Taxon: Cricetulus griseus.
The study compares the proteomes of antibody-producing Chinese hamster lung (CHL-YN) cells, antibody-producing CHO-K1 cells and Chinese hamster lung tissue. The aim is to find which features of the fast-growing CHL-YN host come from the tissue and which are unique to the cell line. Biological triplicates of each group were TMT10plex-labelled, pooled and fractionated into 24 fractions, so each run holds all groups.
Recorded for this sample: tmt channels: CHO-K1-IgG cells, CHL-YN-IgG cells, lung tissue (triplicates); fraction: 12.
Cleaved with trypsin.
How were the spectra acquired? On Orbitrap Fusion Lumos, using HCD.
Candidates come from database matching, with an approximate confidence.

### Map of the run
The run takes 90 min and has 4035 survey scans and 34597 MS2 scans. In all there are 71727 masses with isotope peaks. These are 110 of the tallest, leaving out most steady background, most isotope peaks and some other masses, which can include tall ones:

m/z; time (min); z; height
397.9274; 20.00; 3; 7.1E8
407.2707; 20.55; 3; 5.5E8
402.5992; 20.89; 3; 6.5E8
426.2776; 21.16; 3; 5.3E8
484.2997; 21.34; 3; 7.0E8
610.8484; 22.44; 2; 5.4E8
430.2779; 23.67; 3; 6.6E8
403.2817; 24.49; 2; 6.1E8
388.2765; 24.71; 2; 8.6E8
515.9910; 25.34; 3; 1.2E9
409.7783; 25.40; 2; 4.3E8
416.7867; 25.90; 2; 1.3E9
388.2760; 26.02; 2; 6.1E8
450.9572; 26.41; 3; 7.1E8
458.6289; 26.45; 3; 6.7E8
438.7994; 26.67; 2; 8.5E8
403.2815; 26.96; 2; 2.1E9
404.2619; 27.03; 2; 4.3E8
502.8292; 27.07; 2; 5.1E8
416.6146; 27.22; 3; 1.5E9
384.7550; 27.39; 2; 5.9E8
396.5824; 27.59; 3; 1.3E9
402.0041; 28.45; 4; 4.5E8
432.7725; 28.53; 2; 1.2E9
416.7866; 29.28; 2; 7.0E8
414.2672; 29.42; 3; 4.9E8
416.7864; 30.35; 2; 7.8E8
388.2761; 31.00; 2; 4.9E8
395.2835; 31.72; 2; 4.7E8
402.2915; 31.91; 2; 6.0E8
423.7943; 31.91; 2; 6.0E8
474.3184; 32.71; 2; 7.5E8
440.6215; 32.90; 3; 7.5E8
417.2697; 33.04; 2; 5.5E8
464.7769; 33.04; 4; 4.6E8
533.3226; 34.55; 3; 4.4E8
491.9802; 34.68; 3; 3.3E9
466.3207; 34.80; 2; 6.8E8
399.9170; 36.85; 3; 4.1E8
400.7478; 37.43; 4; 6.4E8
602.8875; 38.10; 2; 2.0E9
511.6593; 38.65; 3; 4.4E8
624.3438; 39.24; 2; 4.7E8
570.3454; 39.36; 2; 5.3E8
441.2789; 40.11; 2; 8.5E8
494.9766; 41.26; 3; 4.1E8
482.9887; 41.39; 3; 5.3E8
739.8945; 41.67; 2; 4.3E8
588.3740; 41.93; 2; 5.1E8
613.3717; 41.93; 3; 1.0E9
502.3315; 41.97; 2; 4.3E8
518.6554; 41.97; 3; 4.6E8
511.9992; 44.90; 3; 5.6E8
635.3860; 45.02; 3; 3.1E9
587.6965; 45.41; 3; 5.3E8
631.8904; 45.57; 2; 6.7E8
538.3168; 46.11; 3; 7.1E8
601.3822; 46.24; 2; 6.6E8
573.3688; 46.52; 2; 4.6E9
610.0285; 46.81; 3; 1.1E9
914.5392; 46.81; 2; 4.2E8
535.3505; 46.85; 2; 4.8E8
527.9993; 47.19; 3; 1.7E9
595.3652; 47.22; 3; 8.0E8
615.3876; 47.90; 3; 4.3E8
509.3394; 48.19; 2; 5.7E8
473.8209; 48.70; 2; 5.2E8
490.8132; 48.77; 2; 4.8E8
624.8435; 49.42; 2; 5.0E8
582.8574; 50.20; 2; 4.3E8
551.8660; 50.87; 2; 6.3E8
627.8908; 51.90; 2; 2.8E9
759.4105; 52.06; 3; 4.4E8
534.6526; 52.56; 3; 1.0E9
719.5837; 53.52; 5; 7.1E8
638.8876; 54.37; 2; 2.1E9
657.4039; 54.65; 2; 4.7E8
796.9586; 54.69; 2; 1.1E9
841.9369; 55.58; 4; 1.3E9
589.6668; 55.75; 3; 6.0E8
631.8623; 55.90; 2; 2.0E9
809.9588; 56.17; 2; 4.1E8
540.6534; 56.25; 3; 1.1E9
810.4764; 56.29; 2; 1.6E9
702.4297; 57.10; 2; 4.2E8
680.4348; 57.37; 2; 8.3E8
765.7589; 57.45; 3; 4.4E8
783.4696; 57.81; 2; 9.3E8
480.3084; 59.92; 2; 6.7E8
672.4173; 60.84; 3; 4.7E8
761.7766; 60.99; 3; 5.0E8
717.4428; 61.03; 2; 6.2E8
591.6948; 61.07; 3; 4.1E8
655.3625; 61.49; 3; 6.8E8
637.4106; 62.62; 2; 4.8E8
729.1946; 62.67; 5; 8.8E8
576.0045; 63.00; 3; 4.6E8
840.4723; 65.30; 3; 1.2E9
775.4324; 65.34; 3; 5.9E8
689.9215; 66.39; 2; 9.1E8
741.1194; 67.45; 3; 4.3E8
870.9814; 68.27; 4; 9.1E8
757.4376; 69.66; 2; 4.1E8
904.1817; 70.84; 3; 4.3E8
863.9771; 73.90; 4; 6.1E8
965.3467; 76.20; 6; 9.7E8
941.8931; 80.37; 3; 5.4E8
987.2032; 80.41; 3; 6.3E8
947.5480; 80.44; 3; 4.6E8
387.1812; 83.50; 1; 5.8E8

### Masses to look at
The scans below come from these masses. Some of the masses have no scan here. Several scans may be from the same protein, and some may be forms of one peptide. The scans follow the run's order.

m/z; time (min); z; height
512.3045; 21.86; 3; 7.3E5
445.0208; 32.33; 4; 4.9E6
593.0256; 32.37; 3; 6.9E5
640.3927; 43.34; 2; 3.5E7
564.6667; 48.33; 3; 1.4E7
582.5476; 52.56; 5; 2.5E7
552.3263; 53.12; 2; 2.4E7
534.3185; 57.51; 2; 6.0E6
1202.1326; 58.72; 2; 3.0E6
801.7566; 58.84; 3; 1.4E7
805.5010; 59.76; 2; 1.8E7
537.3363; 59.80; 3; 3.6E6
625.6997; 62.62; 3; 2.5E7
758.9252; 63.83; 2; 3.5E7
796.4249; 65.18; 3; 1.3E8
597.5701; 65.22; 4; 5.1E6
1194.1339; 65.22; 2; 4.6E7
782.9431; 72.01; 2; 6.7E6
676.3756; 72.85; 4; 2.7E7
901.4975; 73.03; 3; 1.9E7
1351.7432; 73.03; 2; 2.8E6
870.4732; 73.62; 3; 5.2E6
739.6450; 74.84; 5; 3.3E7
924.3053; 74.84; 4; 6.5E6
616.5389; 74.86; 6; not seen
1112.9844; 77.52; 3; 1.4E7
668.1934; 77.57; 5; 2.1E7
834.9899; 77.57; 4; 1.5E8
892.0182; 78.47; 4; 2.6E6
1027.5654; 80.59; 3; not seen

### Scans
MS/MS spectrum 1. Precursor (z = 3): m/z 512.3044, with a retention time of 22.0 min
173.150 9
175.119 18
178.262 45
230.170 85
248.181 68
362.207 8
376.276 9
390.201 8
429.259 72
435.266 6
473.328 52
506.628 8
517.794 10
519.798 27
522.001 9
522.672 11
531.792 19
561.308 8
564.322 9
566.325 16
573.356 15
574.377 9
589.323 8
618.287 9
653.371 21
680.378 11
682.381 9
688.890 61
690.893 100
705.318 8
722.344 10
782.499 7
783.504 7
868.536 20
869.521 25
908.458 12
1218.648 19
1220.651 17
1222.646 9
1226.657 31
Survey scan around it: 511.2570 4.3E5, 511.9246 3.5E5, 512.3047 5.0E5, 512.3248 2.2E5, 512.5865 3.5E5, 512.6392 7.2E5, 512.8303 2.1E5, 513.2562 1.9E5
Fragment assignments: {"y1": 376.276, "y2": 473.328, "y6++": 573.356, "b1": 390.201, "b3": 618.287, "b4": 705.318, "b5++": 531.792, "a1": 362.207, "precursor-NH3+++": 506.628, "whole tag": 230.170}
Suggested sequence: [TMT6plex]-C[Carbamidomethyl]NNSK[TMT6plex]PK[TMT6plex]
Assignment confidence: 0.99
Other candidates: none in contention
From: Tyrosine-protein phosphatase non-receptor type (Ptpn11, A0A9J7FYL8)

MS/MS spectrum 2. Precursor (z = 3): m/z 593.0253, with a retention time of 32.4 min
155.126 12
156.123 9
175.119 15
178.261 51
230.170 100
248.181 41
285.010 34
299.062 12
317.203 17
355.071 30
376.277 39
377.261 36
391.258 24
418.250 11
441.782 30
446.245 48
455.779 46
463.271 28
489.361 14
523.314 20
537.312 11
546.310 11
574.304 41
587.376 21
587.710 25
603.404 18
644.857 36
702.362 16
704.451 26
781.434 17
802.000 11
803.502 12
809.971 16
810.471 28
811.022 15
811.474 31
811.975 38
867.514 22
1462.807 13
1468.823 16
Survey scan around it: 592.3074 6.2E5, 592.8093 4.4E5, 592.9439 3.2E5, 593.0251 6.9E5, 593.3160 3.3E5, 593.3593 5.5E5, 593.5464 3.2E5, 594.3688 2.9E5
Fragment assignments: {"y1": 376.277, "y2": 489.361, "y3": 603.404, "y4": 704.451, "y5": 867.514, "b3++": 391.258, "b4++": 455.779, "b5++": 537.312, "b7++": 644.857, "whole tag": 230.170}
Suggested sequence: [TMT6plex]-K[TMT6plex]GHEYTNIK[TMT6plex]
Assignment confidence: 0.99
Other candidates: none in contention
From: Tyrosine-protein phosphatase non-receptor type (Ptpn11, A0A9J7FYL8)

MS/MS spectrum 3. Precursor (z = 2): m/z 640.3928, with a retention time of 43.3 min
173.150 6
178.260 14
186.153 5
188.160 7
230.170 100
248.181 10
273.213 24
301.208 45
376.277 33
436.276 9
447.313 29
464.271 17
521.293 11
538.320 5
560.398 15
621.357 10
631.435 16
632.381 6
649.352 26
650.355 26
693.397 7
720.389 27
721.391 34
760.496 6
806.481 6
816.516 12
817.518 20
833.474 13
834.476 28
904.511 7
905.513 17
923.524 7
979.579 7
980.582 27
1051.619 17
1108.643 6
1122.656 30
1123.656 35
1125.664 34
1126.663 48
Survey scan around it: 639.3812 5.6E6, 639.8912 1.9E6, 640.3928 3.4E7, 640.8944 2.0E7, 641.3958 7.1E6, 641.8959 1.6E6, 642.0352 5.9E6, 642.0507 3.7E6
Fragment assignments: {"y1": 376.277, "y2": 447.313, "y3": 560.398, "y4": 631.435, "y6": 816.516, "y7": 979.579, "b1": 301.208, "b2": 464.271, "b3": 521.293, "b4": 649.352, "b5": 720.389, "b6": 833.474, "b7": 904.511, "a1": 273.213, "a2": 436.276, "a4": 621.357, "whole tag": 230.170}
Suggested sequence: [TMT6plex]-AYGQALAK[TMT6plex]
Assignment confidence: 0.99
Other candidates: none in contention
From: Transketolase (Tkt, G3GUU5)

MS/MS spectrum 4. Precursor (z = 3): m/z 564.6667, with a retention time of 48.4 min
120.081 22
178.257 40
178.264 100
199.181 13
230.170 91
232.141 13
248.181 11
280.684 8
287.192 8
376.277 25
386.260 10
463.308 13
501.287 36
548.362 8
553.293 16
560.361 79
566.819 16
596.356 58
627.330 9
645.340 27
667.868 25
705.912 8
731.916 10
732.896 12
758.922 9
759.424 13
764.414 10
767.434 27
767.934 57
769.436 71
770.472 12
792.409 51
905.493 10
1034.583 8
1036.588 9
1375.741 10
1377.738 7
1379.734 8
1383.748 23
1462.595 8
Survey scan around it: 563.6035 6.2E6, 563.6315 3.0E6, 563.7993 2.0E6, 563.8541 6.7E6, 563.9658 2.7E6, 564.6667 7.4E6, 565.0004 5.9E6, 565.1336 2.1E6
Fragment assignments: {"y1": 376.277, "y2": 463.308, "y3": 560.361, "y3++": 280.684, "y9++": 596.356, "b1": 287.192, "b2": 386.260, "b3": 501.287, "b5": 645.340, "b6": 792.409, "b7": 905.493, "b9++": 566.819, "y5-NH3": 770.472, "b5-H2O": 627.330, "a6": 764.414, "Imm-F": 120.081, "whole tag": 230.170}
Suggested sequence: [TMT6plex]-GVDGSFLARPSK[TMT6plex]
Assignment confidence: 0.99
Other candidates: none in contention
From: Tyrosine-protein phosphatase non-receptor type (Ptpn11, A0A9J7FYL8)

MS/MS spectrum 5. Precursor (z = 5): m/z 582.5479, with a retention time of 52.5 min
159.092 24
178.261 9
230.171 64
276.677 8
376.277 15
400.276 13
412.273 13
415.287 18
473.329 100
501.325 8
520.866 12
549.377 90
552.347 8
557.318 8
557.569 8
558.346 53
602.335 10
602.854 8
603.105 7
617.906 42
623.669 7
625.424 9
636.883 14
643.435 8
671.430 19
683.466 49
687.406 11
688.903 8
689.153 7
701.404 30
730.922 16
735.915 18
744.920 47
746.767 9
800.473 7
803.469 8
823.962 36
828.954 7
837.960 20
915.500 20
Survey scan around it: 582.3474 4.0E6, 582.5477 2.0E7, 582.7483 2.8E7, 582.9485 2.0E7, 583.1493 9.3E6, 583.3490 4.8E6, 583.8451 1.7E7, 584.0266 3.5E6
Fragment assignments: {"y1": 376.277, "y2": 473.329, "y4": 683.466, "y5++": 520.866, "y6++": 549.377, "y7++": 617.906, "y7+++": 412.273, "y13+++": 746.767, "y15+++": 803.469, "b2": 400.276, "b3": 501.325, "b4": 558.346, "b5": 671.430, "b6": 800.473, "b7": 915.500, "b8++": 636.883, "b9++": 701.404, "b10++": 744.920, "b11++": 837.960, "b13+++": 623.669, "b10-H2O++": 735.915, "b11-H2O++": 828.954, "a5": 643.435, "internal GK[TMT6plex]": 415.287, "internal HGK[TMT6plex]": 552.347, "internal EDK[TMT6plex]": 602.335, "internal GK[TMT6plex]PL": 625.424, "Imm-W": 159.092, "whole tag": 230.171}
Suggested sequence: [TMT6plex]-GITGIEDK[TMT6plex]ESWHGK[TMT6plex]PLPK[TMT6plex]
Assignment confidence: 0.99
Other candidates: none in contention
From: Transketolase (Tkt, G3GUU5)

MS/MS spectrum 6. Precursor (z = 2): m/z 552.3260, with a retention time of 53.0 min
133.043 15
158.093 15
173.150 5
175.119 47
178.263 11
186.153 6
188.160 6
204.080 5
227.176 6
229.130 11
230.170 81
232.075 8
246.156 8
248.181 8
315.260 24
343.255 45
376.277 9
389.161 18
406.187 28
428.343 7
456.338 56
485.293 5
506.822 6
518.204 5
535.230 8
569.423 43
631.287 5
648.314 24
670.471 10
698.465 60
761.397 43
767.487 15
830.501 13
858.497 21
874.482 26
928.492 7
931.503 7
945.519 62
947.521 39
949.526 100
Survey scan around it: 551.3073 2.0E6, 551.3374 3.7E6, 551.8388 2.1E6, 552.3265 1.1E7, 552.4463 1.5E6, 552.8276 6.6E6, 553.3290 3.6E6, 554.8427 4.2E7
Fragment assignments: {"y1": 175.119, "y2": 246.156, "y3": 406.187, "y4": 535.230, "y5": 648.314, "y6": 761.397, "b1": 343.255, "b2": 456.338, "b3": 569.423, "b4": 698.465, "b5": 858.497, "y1-NH3": 158.093, "y2-NH3": 229.130, "y3-NH3": 389.161, "y4-NH3": 518.204, "y5-NH3": 631.287, "a1": 315.260, "a2": 428.343, "a4": 670.471, "a5": 830.501, "internal C[Carbamidomethyl]A-CO": 204.080, "internal IL": 227.176, "internal C[Carbamidomethyl]A": 232.075, "Imm-C(cam)": 133.043, "whole tag": 230.170}
Suggested sequence: [TMT6plex]-LILEC[Carbamidomethyl]AR
Assignment confidence: 0.45
Other candidates: [TMT6plex]-LLLEC[Carbamidomethyl]AR (confidence 0.45)
From: Transketolase (Tkt, G3GUU5)

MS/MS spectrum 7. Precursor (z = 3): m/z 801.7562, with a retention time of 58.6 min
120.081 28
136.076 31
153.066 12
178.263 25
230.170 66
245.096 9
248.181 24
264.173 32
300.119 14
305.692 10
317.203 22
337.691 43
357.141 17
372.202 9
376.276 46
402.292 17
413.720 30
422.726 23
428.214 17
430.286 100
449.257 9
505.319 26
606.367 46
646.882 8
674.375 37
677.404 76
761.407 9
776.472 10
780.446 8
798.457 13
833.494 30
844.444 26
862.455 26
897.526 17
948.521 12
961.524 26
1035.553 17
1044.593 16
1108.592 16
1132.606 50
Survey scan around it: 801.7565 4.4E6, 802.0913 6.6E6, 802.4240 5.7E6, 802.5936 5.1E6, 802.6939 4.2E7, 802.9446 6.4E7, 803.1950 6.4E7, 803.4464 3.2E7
Fragment assignments: {"y1": 376.276, "y2": 505.319, "y3": 606.367, "y4": 677.404, "y5": 776.472, "y6": 833.494, "y7": 948.521, "y8": 1035.553, "y9": 1132.606, "b1": 317.203, "b2": 430.286, "b4": 674.375, "b5": 761.407, "b6": 862.455, "b7": 961.524, "b8": 1108.592, "b6-CH4SO": 798.457, "b6-H2O": 844.444, "b7-CH4SO": 897.526, "b8-CH4SO": 1044.593, "a2": 402.292, "internal PM[Oxidation]": 245.096, "internal PSD": 300.119, "internal PSDG": 357.141, "Imm-F": 120.081, "Imm-Y": 136.076, "whole tag": 230.170}
Suggested sequence: [TMT6plex]-SIPM[Oxidation]STVFYPSDGVATEK[TMT6plex]
Assignment confidence: 0.99
Other candidates: none in contention
From: Transketolase (Tkt, G3GUU5)

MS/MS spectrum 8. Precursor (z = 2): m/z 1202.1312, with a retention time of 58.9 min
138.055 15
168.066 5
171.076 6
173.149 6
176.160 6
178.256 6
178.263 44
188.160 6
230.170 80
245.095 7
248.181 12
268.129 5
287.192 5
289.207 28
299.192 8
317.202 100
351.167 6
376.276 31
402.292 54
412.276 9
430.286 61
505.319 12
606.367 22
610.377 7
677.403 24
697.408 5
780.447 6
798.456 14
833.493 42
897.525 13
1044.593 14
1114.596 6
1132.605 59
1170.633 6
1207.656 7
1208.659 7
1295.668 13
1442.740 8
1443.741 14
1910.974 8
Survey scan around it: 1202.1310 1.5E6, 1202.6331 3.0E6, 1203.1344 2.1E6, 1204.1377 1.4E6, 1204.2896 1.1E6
The same neutral mass as scan 7, in a different charge state and at about the same time. Recurring here: scan 7's b1, b2, y1, y2, y3, y4, y6 and y9.
Fragment assignments: {"y1": 376.276, "y2": 505.319, "y3": 606.367, "y4": 677.403, "y6": 833.493, "y9": 1132.605, "y10": 1295.668, "y11": 1442.740, "b1": 317.202, "b2": 430.286, "y9-H2O": 1114.596, "b2-H2O": 412.276, "b4-CH4SO": 610.377, "b5-CH4SO": 697.408, "b6-CH4SO": 798.456, "b7-CH4SO": 897.525, "b8-CH4SO": 1044.593, "b9-CH4SO": 1207.656, "a1": 289.207, "a2": 402.292, "internal PM[Oxidation]": 245.095, "whole tag": 230.170, "b9-CH4SO iso1": 1208.659, "y11 iso1": 1443.741}
Suggested sequence: [TMT6plex]-SIPM[Oxidation]STVFYPSDGVATEK[TMT6plex]
Assignment confidence: 0.99
Other candidates: none in contention
From: Transketolase (Tkt, G3GUU5)

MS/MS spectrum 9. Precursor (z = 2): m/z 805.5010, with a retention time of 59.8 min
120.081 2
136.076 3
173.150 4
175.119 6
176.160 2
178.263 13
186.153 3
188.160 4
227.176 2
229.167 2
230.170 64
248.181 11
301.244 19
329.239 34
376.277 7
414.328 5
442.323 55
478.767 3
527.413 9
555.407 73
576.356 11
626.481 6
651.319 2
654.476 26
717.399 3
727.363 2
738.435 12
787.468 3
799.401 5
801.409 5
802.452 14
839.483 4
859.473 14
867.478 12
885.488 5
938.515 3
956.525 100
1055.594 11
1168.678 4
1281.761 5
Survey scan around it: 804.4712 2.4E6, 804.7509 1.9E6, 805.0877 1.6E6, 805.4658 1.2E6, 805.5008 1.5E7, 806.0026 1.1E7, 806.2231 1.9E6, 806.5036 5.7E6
Fragment assignments: {"y3": 576.356, "y5": 802.452, "y6": 859.473, "y7": 956.525, "y7++": 478.767, "y8": 1055.594, "y9": 1168.678, "y10": 1281.761, "b1": 329.239, "b2": 442.323, "b3": 555.407, "b4": 654.476, "y7-H2O": 938.515, "a1": 301.244, "a2": 414.328, "a3": 527.413, "a4": 626.481, "internal LL": 227.176, "internal PGPEK[TMT6plex]": 738.435, "internal PGPEK[TMT6plex]E": 867.478, "whole tag": 230.170}
Suggested sequence: [TMT6plex]-VLLVPGPEK[TMT6plex]EA
Assignment confidence: 0.99
Other candidates: none in contention
From: Synaptic vesicle membrane protein VAT-1 homolog (A0A8C2LCW7)

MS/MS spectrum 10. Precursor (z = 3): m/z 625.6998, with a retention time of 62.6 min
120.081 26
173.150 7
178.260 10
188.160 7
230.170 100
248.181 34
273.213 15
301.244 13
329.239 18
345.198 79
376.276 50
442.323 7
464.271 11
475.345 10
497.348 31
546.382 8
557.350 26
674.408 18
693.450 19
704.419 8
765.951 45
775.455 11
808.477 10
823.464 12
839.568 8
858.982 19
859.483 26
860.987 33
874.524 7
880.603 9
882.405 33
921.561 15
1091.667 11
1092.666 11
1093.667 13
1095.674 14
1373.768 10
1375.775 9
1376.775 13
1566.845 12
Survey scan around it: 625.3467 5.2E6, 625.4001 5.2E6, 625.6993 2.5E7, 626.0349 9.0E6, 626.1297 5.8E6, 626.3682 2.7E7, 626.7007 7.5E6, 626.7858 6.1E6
Fragment assignments: {"y1": 376.276, "y3": 880.603, "y4++": 497.348, "y9++": 765.951, "b1": 345.198, "b6": 882.405, "Imm-F": 120.081, "whole tag": 230.170}
Suggested sequence: [TMT6plex]-N[Deamidated]STFSDIFK[TMT6plex]K[TMT6plex]
Assignment confidence: 0.55
Other candidates: none in contention
From: Transketolase (Tkt, G3GUU5), if the peptide is right

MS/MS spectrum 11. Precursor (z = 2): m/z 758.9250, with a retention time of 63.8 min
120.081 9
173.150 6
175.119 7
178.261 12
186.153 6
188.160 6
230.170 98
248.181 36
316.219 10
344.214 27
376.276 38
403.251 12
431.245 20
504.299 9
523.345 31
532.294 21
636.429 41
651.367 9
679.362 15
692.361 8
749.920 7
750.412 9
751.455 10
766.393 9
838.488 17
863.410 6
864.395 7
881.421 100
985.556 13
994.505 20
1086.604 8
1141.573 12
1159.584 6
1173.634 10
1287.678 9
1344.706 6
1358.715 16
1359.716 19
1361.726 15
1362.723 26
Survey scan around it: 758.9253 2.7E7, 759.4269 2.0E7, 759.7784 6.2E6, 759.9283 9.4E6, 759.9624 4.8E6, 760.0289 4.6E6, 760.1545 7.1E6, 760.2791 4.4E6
Fragment assignments: {"y1": 376.276, "y2": 523.345, "y3": 636.429, "y4": 751.455, "y5": 838.488, "y6": 985.556, "y7": 1086.604, "y8": 1173.634, "b1": 344.214, "b2": 431.245, "b3": 532.294, "b4": 679.362, "b5": 766.393, "b6": 881.421, "b7": 994.505, "b8": 1141.573, "b6-H2O": 863.410, "b6-NH3": 864.395, "a1": 316.219, "a2": 403.251, "a3": 504.299, "a4": 651.367, "precursor-H2O++": 749.920, "precursor-NH3++": 750.412, "Imm-F": 120.081, "whole tag": 230.170}
Suggested sequence: [TMT6plex]-NSTFSDIFK[TMT6plex]
Assignment confidence: 0.99
Other candidates: none in contention
From: Transketolase (Tkt, G3GUU5)

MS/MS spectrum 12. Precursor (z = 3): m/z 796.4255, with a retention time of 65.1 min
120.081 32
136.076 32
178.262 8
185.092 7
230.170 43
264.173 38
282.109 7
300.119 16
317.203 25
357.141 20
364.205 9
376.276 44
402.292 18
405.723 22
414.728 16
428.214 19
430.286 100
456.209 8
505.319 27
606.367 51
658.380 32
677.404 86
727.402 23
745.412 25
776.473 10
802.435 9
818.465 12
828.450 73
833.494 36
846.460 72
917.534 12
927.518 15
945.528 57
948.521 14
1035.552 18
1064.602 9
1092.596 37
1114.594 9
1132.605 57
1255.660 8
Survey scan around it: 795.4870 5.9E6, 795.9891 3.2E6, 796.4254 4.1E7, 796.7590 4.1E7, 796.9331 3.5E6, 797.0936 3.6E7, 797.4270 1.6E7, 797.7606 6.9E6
Against scan 7, the neutral mass is about 15.99 Da lighter. Shared peaks include that scan's y2, y3, y4, y5, y6, y7, y8 and y9. Shifted by that mass: that scan's b4 to 658.380, b5 to 745.412, b6 to 846.460, b7 to 945.528, b8 to 1092.596.
Fragment assignments: {"y1": 376.276, "y2": 505.319, "y3": 606.367, "y4": 677.404, "y5": 776.473, "y6": 833.494, "y7": 948.521, "y8": 1035.552, "y9": 1132.605, "b1": 317.203, "b2": 430.286, "b4": 658.380, "b5": 745.412, "b6": 846.460, "b7": 945.528, "b8": 1092.596, "b9": 1255.660, "y9-H2O": 1114.594, "b5-H2O": 727.402, "b6-H2O": 828.450, "b7-H2O": 927.518, "a2": 402.292, "a6": 818.465, "a7": 917.534, "a8": 1064.602, "internal PS": 185.092, "internal PSD-H2O": 282.109, "internal PSD": 300.119, "internal PSDG": 357.141, "internal PSDGV": 456.209, "Imm-F": 120.081, "Imm-Y": 136.076, "whole tag": 230.170}
Suggested sequence: [TMT6plex]-SIPMSTVFYPSDGVATEK[TMT6plex]
Assignment confidence: 0.99
Other candidates: none in contention
From: Transketolase (Tkt, G3GUU5)

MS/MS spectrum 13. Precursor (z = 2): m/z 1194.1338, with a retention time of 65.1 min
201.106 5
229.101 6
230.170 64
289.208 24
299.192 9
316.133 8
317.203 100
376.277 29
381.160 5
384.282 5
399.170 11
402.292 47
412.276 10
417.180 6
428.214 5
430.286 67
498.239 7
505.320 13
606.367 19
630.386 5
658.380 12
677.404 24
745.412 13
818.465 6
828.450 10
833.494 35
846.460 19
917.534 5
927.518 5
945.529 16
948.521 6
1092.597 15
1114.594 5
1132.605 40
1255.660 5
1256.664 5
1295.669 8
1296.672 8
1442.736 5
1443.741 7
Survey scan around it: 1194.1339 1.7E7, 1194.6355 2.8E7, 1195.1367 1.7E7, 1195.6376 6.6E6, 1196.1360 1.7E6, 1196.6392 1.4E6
The same neutral mass as scan 12, in a different charge state and at about the same time. Recurring here: scan 12's b9, y1, y2, y3, y4, y6, y7 and y9.
Fragment assignments: {"y1": 376.277, "y2": 505.320, "y3": 606.367, "y4": 677.404, "y6": 833.494, "y7": 948.521, "y9": 1132.605, "y10": 1295.669, "y11": 1442.736, "b1": 317.203, "b2": 430.286, "b4": 658.380, "b5": 745.412, "b6": 846.460, "b7": 945.529, "b8": 1092.597, "b9": 1255.660, "y9-H2O": 1114.594, "b2-H2O": 412.276, "b6-H2O": 828.450, "b7-H2O": 927.518, "a1": 289.208, "a2": 402.292, "a4": 630.386, "a6": 818.465, "a7": 917.534, "internal PM-CO": 201.106, "internal PM": 229.101, "internal PMS": 316.133, "internal PMST": 417.180, "whole tag": 230.170, "b9 iso1": 1256.664, "y10 iso1": 1296.672, "y11 iso1": 1443.741}
Suggested sequence: [TMT6plex]-SIPMSTVFYPSDGVATEK[TMT6plex]
Assignment confidence: 0.99
Other candidates: none in contention
From: Transketolase (Tkt, G3GUU5)

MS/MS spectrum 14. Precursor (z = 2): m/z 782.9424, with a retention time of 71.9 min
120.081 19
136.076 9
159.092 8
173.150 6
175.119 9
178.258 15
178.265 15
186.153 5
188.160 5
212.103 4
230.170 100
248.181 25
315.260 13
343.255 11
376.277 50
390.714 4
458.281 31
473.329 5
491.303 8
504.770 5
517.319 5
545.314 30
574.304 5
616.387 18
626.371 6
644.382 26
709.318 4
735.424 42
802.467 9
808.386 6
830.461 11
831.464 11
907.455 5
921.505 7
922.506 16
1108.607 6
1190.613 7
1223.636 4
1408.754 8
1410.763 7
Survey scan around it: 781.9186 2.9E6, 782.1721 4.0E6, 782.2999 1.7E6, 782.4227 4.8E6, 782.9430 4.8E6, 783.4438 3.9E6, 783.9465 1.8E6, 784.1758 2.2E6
Fragment assignments: {"y1": 376.277, "y2": 491.303, "y4": 735.424, "y5": 921.505, "b1": 343.255, "b2": 458.281, "b3": 545.314, "b4": 644.382, "b5": 830.461, "b4-H2O": 626.371, "a1": 315.260, "a3": 517.319, "a4": 616.387, "a5": 802.467, "Imm-F": 120.081, "Imm-W": 159.092, "whole tag": 230.170, "b5 iso1": 831.464}
Suggested sequence: [TMT6plex]-IDSVWPFDK[TMT6plex]
Assignment confidence: 0.99
Other candidates: none in contention
From: Synaptic vesicle membrane protein VAT-1 homolog (A0A8C2LCW7)

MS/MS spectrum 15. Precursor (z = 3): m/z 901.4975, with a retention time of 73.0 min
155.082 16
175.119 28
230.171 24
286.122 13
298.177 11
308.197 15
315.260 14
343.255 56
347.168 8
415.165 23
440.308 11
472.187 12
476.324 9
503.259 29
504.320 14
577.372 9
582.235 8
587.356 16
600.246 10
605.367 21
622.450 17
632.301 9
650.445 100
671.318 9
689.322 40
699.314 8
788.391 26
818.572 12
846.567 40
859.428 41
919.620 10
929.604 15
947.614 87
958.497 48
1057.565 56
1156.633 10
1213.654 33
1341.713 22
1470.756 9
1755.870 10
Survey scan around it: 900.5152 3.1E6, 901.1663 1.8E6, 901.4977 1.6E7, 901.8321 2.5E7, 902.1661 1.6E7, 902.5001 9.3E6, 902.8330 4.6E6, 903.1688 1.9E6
Fragment assignments: {"y1": 175.119, "y3": 347.168, "y5": 503.259, "y6": 632.301, "y7": 689.322, "y8": 788.391, "y9": 859.428, "y10": 958.497, "y11": 1057.565, "y12": 1156.633, "y13": 1213.654, "y15": 1341.713, "y16": 1470.756, "y19": 1755.870, "b1": 343.255, "b2": 440.308, "b4": 650.445, "b6": 846.567, "b7": 947.614, "b7-H2O": 929.604, "a1": 315.260, "a4": 622.450, "a6": 818.572, "a7": 919.620, "internal PG": 155.082, "internal PGM": 286.122, "internal PVT": 298.177, "internal PPL": 308.197, "internal PGME": 415.165, "internal PGMEG": 472.187, "internal PPLPV": 504.320, "internal PPLPVT": 605.367, "whole tag": 230.171}
Suggested sequence: [TMT6plex]-LPPLPVTPGMEGAGVVVAVGEGVGDR
Assignment confidence: 0.99
Other candidates: none in contention
From: Synaptic vesicle membrane protein VAT-1 homolog (A0A8C2LCW7)

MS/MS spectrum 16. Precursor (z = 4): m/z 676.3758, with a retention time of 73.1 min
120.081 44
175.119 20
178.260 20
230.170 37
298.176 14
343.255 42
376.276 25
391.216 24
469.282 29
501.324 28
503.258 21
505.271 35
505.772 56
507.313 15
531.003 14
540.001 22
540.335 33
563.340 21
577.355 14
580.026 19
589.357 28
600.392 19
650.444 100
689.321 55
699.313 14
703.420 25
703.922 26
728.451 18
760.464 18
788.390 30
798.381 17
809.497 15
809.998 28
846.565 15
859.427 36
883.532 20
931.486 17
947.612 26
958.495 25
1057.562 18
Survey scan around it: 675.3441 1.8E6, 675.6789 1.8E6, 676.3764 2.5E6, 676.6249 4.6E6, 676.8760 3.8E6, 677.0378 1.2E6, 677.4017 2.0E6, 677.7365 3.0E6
Same neutral mass as scan 15, in a different charge state and at about the same time. Shared peaks include that scan's b7, y1, y5, y7, y8, y9, y10 and y11.
Fragment assignments: {"y1": 175.119, "y5": 503.258, "y7": 689.321, "y8": 788.390, "y9": 859.427, "y10": 958.495, "y11": 1057.562, "b1": 343.255, "b4": 650.444, "b6": 846.565, "b7": 947.612, "internal PVT": 298.176, "whole tag": 230.170}
Suggested sequence: [TMT6plex]-LPPLPVTPGMEGAGVVVAVGEGVGDR
Assignment confidence: 0.90
Other candidates: none in contention
From: Synaptic vesicle membrane protein VAT-1 homolog (A0A8C2LCW7)

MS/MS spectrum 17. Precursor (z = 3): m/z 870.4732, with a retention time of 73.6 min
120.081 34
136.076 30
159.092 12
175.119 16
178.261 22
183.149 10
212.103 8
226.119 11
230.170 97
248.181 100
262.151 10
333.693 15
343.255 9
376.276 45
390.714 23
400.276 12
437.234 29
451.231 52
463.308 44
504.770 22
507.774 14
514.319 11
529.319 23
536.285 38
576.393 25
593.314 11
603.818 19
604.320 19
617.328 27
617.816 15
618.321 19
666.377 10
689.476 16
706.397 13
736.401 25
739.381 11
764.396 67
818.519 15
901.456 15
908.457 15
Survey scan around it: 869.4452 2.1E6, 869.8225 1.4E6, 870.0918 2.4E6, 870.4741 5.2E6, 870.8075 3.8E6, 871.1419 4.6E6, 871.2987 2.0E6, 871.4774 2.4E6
Fragment assignments: {"y1": 376.276, "y2": 463.308, "y3": 576.393, "y4": 689.476, "y5": 818.519, "b2": 400.276, "b4": 617.328, "b5": 764.396, "b6": 901.456, "b6++": 451.231, "b7++": 507.774, "b8++": 536.285, "b9++": 617.816, "a5": 736.401, "Imm-F": 120.081, "Imm-Y": 136.076, "whole tag": 230.170, "b9++ iso1": 618.321}
Suggested sequence: [TMT6plex]-AVC[Carbamidomethyl]GFHLGYLESEVELISK[TMT6plex]
Assignment confidence: 0.99
Other candidates: none in contention
From: Synaptic vesicle membrane protein VAT-1 homolog (A0A8C2LCW7)

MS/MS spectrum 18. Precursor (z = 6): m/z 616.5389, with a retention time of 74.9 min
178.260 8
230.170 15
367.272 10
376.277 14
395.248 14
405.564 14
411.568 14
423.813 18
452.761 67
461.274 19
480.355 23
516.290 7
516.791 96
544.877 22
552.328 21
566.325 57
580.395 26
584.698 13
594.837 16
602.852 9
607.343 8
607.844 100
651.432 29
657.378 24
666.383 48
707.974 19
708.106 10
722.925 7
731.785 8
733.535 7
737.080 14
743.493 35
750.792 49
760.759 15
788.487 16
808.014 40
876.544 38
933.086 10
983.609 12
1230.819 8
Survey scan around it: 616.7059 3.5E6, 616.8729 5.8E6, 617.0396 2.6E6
Fragment assignments: {"y1": 376.277, "y2": 733.535, "y2++": 367.272, "y3++": 423.813, "y4++": 480.355, "y5++": 544.877, "y6++": 580.395, "y7": 1230.819, "y8++": 651.432, "y9++": 707.974, "y10++": 743.493, "y11++": 808.014, "y12++": 876.544, "y12+++": 584.698, "y13++": 933.086, "y14++": 983.609, "y16+++": 708.106, "y17+++": 731.785, "y18+++": 750.792, "y19+++": 788.487, "b3++": 395.248, "b4++": 452.761, "b5++": 516.791, "b6++": 566.325, "b8++": 666.383, "b9++": 722.925, "b17+++": 737.080, "b18+++": 760.759, "b7-H2O++": 607.844, "b8-H2O++": 657.378, "whole tag": 230.170}
Suggested sequence: [TMT6plex]-SK[TMT6plex]DDQVTVIGAGVTLHEALAAAELLK[TMT6plex]K[TMT6plex]
Assignment confidence: 0.99
Other candidates: none in contention
From: Transketolase (Tkt, G3GUU5)

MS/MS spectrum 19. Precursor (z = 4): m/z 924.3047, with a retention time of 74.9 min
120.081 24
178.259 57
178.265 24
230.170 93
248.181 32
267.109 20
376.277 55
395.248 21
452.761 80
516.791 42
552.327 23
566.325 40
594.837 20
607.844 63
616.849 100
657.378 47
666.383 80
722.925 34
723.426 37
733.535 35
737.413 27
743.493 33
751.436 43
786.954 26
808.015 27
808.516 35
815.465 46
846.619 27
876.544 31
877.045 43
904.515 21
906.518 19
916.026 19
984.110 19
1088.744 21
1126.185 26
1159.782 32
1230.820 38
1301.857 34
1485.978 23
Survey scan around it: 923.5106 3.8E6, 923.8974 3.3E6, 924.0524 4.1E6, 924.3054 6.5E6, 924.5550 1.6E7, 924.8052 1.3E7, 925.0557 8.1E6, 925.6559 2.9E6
The same neutral mass as scan 18, at another charge and at about the same time. The peaks in common include that scan's b8++, b9++, y1, y2, y7, y10++, y11++ and y12++.
Fragment assignments: {"y1": 376.277, "y2": 733.535, "y3": 846.619, "y5": 1088.744, "y6": 1159.782, "y7": 1230.820, "y8": 1301.857, "y10": 1485.978, "y10++": 743.493, "y11++": 808.015, "y12++": 876.544, "b3++": 395.248, "b4": 904.515, "b4++": 452.761, "b5++": 516.791, "b6++": 566.325, "b7++": 616.849, "b8++": 666.383, "b9++": 722.925, "b10++": 751.436, "b11++": 786.954, "b12++": 815.465, "b7-H2O++": 607.844, "b8-H2O++": 657.378, "b14-H2O++": 906.518, "internal HE": 267.109, "whole tag": 230.170, "b9++ iso1": 723.426, "y11++ iso1": 808.516, "y12++ iso1": 877.045}
Suggested sequence: [TMT6plex]-SK[TMT6plex]DDQVTVIGAGVTLHEALAAAELLK[TMT6plex]K[TMT6plex]
Assignment confidence: 0.99
Other candidates: none in contention
From: Transketolase (Tkt, G3GUU5)

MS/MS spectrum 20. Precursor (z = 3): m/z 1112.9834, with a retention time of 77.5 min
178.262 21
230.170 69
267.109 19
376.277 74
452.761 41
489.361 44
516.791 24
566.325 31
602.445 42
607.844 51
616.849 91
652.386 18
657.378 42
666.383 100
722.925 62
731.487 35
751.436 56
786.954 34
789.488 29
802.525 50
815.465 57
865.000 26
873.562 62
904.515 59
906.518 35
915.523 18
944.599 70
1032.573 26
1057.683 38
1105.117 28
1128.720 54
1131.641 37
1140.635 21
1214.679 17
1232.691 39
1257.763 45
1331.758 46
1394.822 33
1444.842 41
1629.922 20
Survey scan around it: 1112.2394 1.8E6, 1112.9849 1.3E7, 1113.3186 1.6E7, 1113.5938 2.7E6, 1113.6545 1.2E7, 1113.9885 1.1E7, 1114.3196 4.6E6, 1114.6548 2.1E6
Relative to scan 19, the neutral mass is about 357.26 Da lighter. Shared peaks include scan 19's b6++, b7++, b8++, b9++, b10++, b11++, b12++ and y1. Shifted by that mass: scan 19's y3 to 489.361 (y2 here), y5 to 731.487 (y4 here), y6 to 802.525 (y5 here), y7 to 873.562 (y6 here), y8 to 944.599 (y7 here).
Fragment assignments: {"y1": 376.277, "y2": 489.361, "y3": 602.445, "y4": 731.487, "y5": 802.525, "y6": 873.562, "y7": 944.599, "y8": 1057.683, "y9": 1128.720, "y10": 1257.763, "y11": 1394.822, "b3": 789.488, "b4": 904.515, "b4++": 452.761, "b5": 1032.573, "b5++": 516.791, "b6": 1131.641, "b6++": 566.325, "b7": 1232.691, "b7++": 616.849, "b8": 1331.758, "b8++": 666.383, "b9": 1444.842, "b9++": 722.925, "b10++": 751.436, "b11++": 786.954, "b12": 1629.922, "b12++": 815.465, "b13++": 865.000, "b14++": 915.523, "b17++": 1105.117, "b18++": 1140.635, "b7-H2O": 1214.679, "b7-H2O++": 607.844, "b8-H2O++": 657.378, "b14-H2O++": 906.518, "internal HE": 267.109, "whole tag": 230.170}
Suggested sequence: [TMT6plex]-SK[TMT6plex]DDQVTVIGAGVTLHEALAAAELLK[TMT6plex]
Assignment confidence: 0.98
Other candidates: none in contention
From: Transketolase (Tkt, G3GUU5)

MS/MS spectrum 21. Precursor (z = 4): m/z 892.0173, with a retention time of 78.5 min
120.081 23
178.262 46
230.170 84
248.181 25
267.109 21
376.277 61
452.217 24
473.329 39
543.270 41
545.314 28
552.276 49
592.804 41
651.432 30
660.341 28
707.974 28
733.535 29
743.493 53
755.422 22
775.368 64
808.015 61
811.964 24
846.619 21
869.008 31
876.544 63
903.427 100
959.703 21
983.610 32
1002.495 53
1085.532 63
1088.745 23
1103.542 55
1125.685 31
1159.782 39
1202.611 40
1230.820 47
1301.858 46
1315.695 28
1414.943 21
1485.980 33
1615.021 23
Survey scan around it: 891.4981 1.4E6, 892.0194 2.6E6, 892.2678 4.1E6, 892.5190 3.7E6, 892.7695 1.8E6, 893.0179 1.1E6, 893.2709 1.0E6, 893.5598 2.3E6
Relative to scan 19, this peptide measures about 129.15 Da lighter. Recurring here: scan 19's y5, y6, y7, y8, y10, y10++, y11++ and y12++. Moved by the same mass, divided by the ion's charge: that scan's b4 to 775.368, b5++ to 452.217, b7++ to 552.276.
Fragment assignments: {"y1": 376.277, "y2": 733.535, "y3": 846.619, "y4": 959.703, "y5": 1088.745, "y6": 1159.782, "y7": 1230.820, "y8": 1301.858, "y8++": 651.432, "y9": 1414.943, "y9++": 707.974, "y10": 1485.980, "y10++": 743.493, "y11": 1615.021, "y11++": 808.015, "y12++": 876.544, "y14++": 983.610, "y18++": 1125.685, "b2": 545.314, "b3": 660.341, "b4": 775.368, "b5": 903.427, "b5++": 452.217, "b6": 1002.495, "b7": 1103.542, "b7++": 552.276, "b8": 1202.611, "b9": 1315.695, "b7-H2O": 1085.532, "b7-H2O++": 543.270, "b8-H2O++": 592.804, "internal HE": 267.109, "whole tag": 230.170}
Suggested sequence: [TMT6plex]-SK[Succinyl]DDQVTVIGAGVTLHEALAAAELLK[TMT6plex]K[TMT6plex]
Assignment confidence: 0.90
Other candidates: none in contention
From: Transketolase (Tkt, G3GUU5)

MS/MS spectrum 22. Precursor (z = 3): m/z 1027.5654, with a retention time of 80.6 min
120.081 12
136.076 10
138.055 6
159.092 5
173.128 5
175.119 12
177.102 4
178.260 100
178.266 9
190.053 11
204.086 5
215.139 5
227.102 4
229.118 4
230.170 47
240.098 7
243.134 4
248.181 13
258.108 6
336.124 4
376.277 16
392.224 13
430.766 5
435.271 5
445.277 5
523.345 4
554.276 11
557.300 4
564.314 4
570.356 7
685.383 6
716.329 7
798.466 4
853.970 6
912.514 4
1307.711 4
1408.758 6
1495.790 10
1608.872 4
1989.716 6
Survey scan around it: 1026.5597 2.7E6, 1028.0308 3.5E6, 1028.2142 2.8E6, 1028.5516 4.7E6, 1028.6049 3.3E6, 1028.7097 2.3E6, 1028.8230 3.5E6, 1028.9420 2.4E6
Fragment assignments: {"y1": 175.119, "b7++": 445.277, "b13": 1608.872, "Imm-F": 120.081, "Imm-Y": 136.076, "Imm-W": 159.092, "whole tag": 230.170}
Suggested sequence: [TMT6plex]-GHAAPILYAVWAEAGFLPETELLNLR
Assignment confidence: 0.60
Other candidates: none in contention
From: Transketolase (Tkt, G3GUU5), if the peptide is right

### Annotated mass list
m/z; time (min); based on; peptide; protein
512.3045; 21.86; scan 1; [TMT6plex]-C[Carbamidomethyl]NNSK[TMT6plex]PK[TMT6plex]; Ptpn11
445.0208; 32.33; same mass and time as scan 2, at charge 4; [TMT6plex]-K[TMT6plex]GHEYTNIK[TMT6plex]; Ptpn11
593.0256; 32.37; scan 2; [TMT6plex]-K[TMT6plex]GHEYTNIK[TMT6plex]; Ptpn11
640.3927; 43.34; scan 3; [TMT6plex]-AYGQALAK[TMT6plex]; Tkt
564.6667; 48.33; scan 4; [TMT6plex]-GVDGSFLARPSK[TMT6plex]; Ptpn11
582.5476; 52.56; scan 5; [TMT6plex]-GITGIEDK[TMT6plex]ESWHGK[TMT6plex]PLPK[TMT6plex]; Tkt
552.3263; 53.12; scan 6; [TMT6plex]-LILEC[Carbamidomethyl]AR (I or L uncertain); Tkt
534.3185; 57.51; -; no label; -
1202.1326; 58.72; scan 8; [TMT6plex]-SIPM[Oxidation]STVFYPSDGVATEK[TMT6plex]; Tkt
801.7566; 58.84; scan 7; [TMT6plex]-SIPM[Oxidation]STVFYPSDGVATEK[TMT6plex]; Tkt
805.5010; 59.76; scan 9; [TMT6plex]-VLLVPGPEK[TMT6plex]EA; Synaptic vesicle membrane protein VAT-1 homolog (A0A8C2LCW7)
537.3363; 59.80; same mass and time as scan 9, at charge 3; [TMT6plex]-VLLVPGPEK[TMT6plex]EA; Synaptic vesicle membrane protein VAT-1 homolog (A0A8C2LCW7)
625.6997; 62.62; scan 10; [TMT6plex]-N[Deamidated]STFSDIFK[TMT6plex]K[TMT6plex] (uncertain); Tkt, if the peptide is right
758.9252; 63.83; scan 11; [TMT6plex]-NSTFSDIFK[TMT6plex]; Tkt
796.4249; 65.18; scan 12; [TMT6plex]-SIPMSTVFYPSDGVATEK[TMT6plex]; Tkt
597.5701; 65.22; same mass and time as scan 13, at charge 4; [TMT6plex]-SIPMSTVFYPSDGVATEK[TMT6plex]; Tkt
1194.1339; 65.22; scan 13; [TMT6plex]-SIPMSTVFYPSDGVATEK[TMT6plex]; Tkt
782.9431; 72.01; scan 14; [TMT6plex]-IDSVWPFDK[TMT6plex]; Synaptic vesicle membrane protein VAT-1 homolog (A0A8C2LCW7)
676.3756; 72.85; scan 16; [TMT6plex]-LPPLPVTPGMEGAGVVVAVGEGVGDR; Synaptic vesicle membrane protein VAT-1 homolog (A0A8C2LCW7)
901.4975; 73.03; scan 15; [TMT6plex]-LPPLPVTPGMEGAGVVVAVGEGVGDR; Synaptic vesicle membrane protein VAT-1 homolog (A0A8C2LCW7)
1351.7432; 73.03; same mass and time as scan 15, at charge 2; [TMT6plex]-LPPLPVTPGMEGAGVVVAVGEGVGDR; Synaptic vesicle membrane protein VAT-1 homolog (A0A8C2LCW7)
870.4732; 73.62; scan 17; [TMT6plex]-AVC[Carbamidomethyl]GFHLGYLESEVELISK[TMT6plex]; Synaptic vesicle membrane protein VAT-1 homolog (A0A8C2LCW7)
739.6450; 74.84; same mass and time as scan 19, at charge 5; [TMT6plex]-SK[TMT6plex]DDQVTVIGAGVTLHEALAAAELLK[TMT6plex]K[TMT6plex]; Tkt
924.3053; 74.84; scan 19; [TMT6plex]-SK[TMT6plex]DDQVTVIGAGVTLHEALAAAELLK[TMT6plex]K[TMT6plex]; Tkt
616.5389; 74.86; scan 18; [TMT6plex]-SK[TMT6plex]DDQVTVIGAGVTLHEALAAAELLK[TMT6plex]K[TMT6plex]; Tkt
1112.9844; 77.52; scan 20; [TMT6plex]-SK[TMT6plex]DDQVTVIGAGVTLHEALAAAELLK[TMT6plex]; Tkt
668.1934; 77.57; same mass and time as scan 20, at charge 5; [TMT6plex]-SK[TMT6plex]DDQVTVIGAGVTLHEALAAAELLK[TMT6plex]; Tkt
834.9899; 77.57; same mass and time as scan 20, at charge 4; [TMT6plex]-SK[TMT6plex]DDQVTVIGAGVTLHEALAAAELLK[TMT6plex]; Tkt
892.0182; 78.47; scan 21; [TMT6plex]-SK[Succinyl]DDQVTVIGAGVTLHEALAAAELLK[TMT6plex]K[TMT6plex]; Tkt
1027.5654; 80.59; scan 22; [TMT6plex]-GHAAPILYAVWAEAGFLPETELLNLR (uncertain); Tkt, if the peptide is right

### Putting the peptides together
- Scans 1, 2 and 4: 3 peptides of Tyrosine-protein phosphatase non-receptor type (Ptpn11, A0A9J7FYL8). These scans cover residues 24-35, 318-324 and 542-550 of its 597 residues.
- Scans 3, 5, 6, 7, 8, 11, 12, 13, 18, 19, 20 and 21: 7 peptides of Transketolase (Tkt, G3GUU5). These scans cover residues 247-264, 320-327, 344-352, 439-456, 498-524 and 544-550 of its 623 residues. Scans 10 and 22 may belong here too.
- Scans 9, 14, 15, 16 and 17: 4 peptides of Synaptic vesicle membrane protein VAT-1 homolog (A0A8C2LCW7). These scans cover residues 116-141, 335-353, 371-379 and 396-406 of its 406 residues.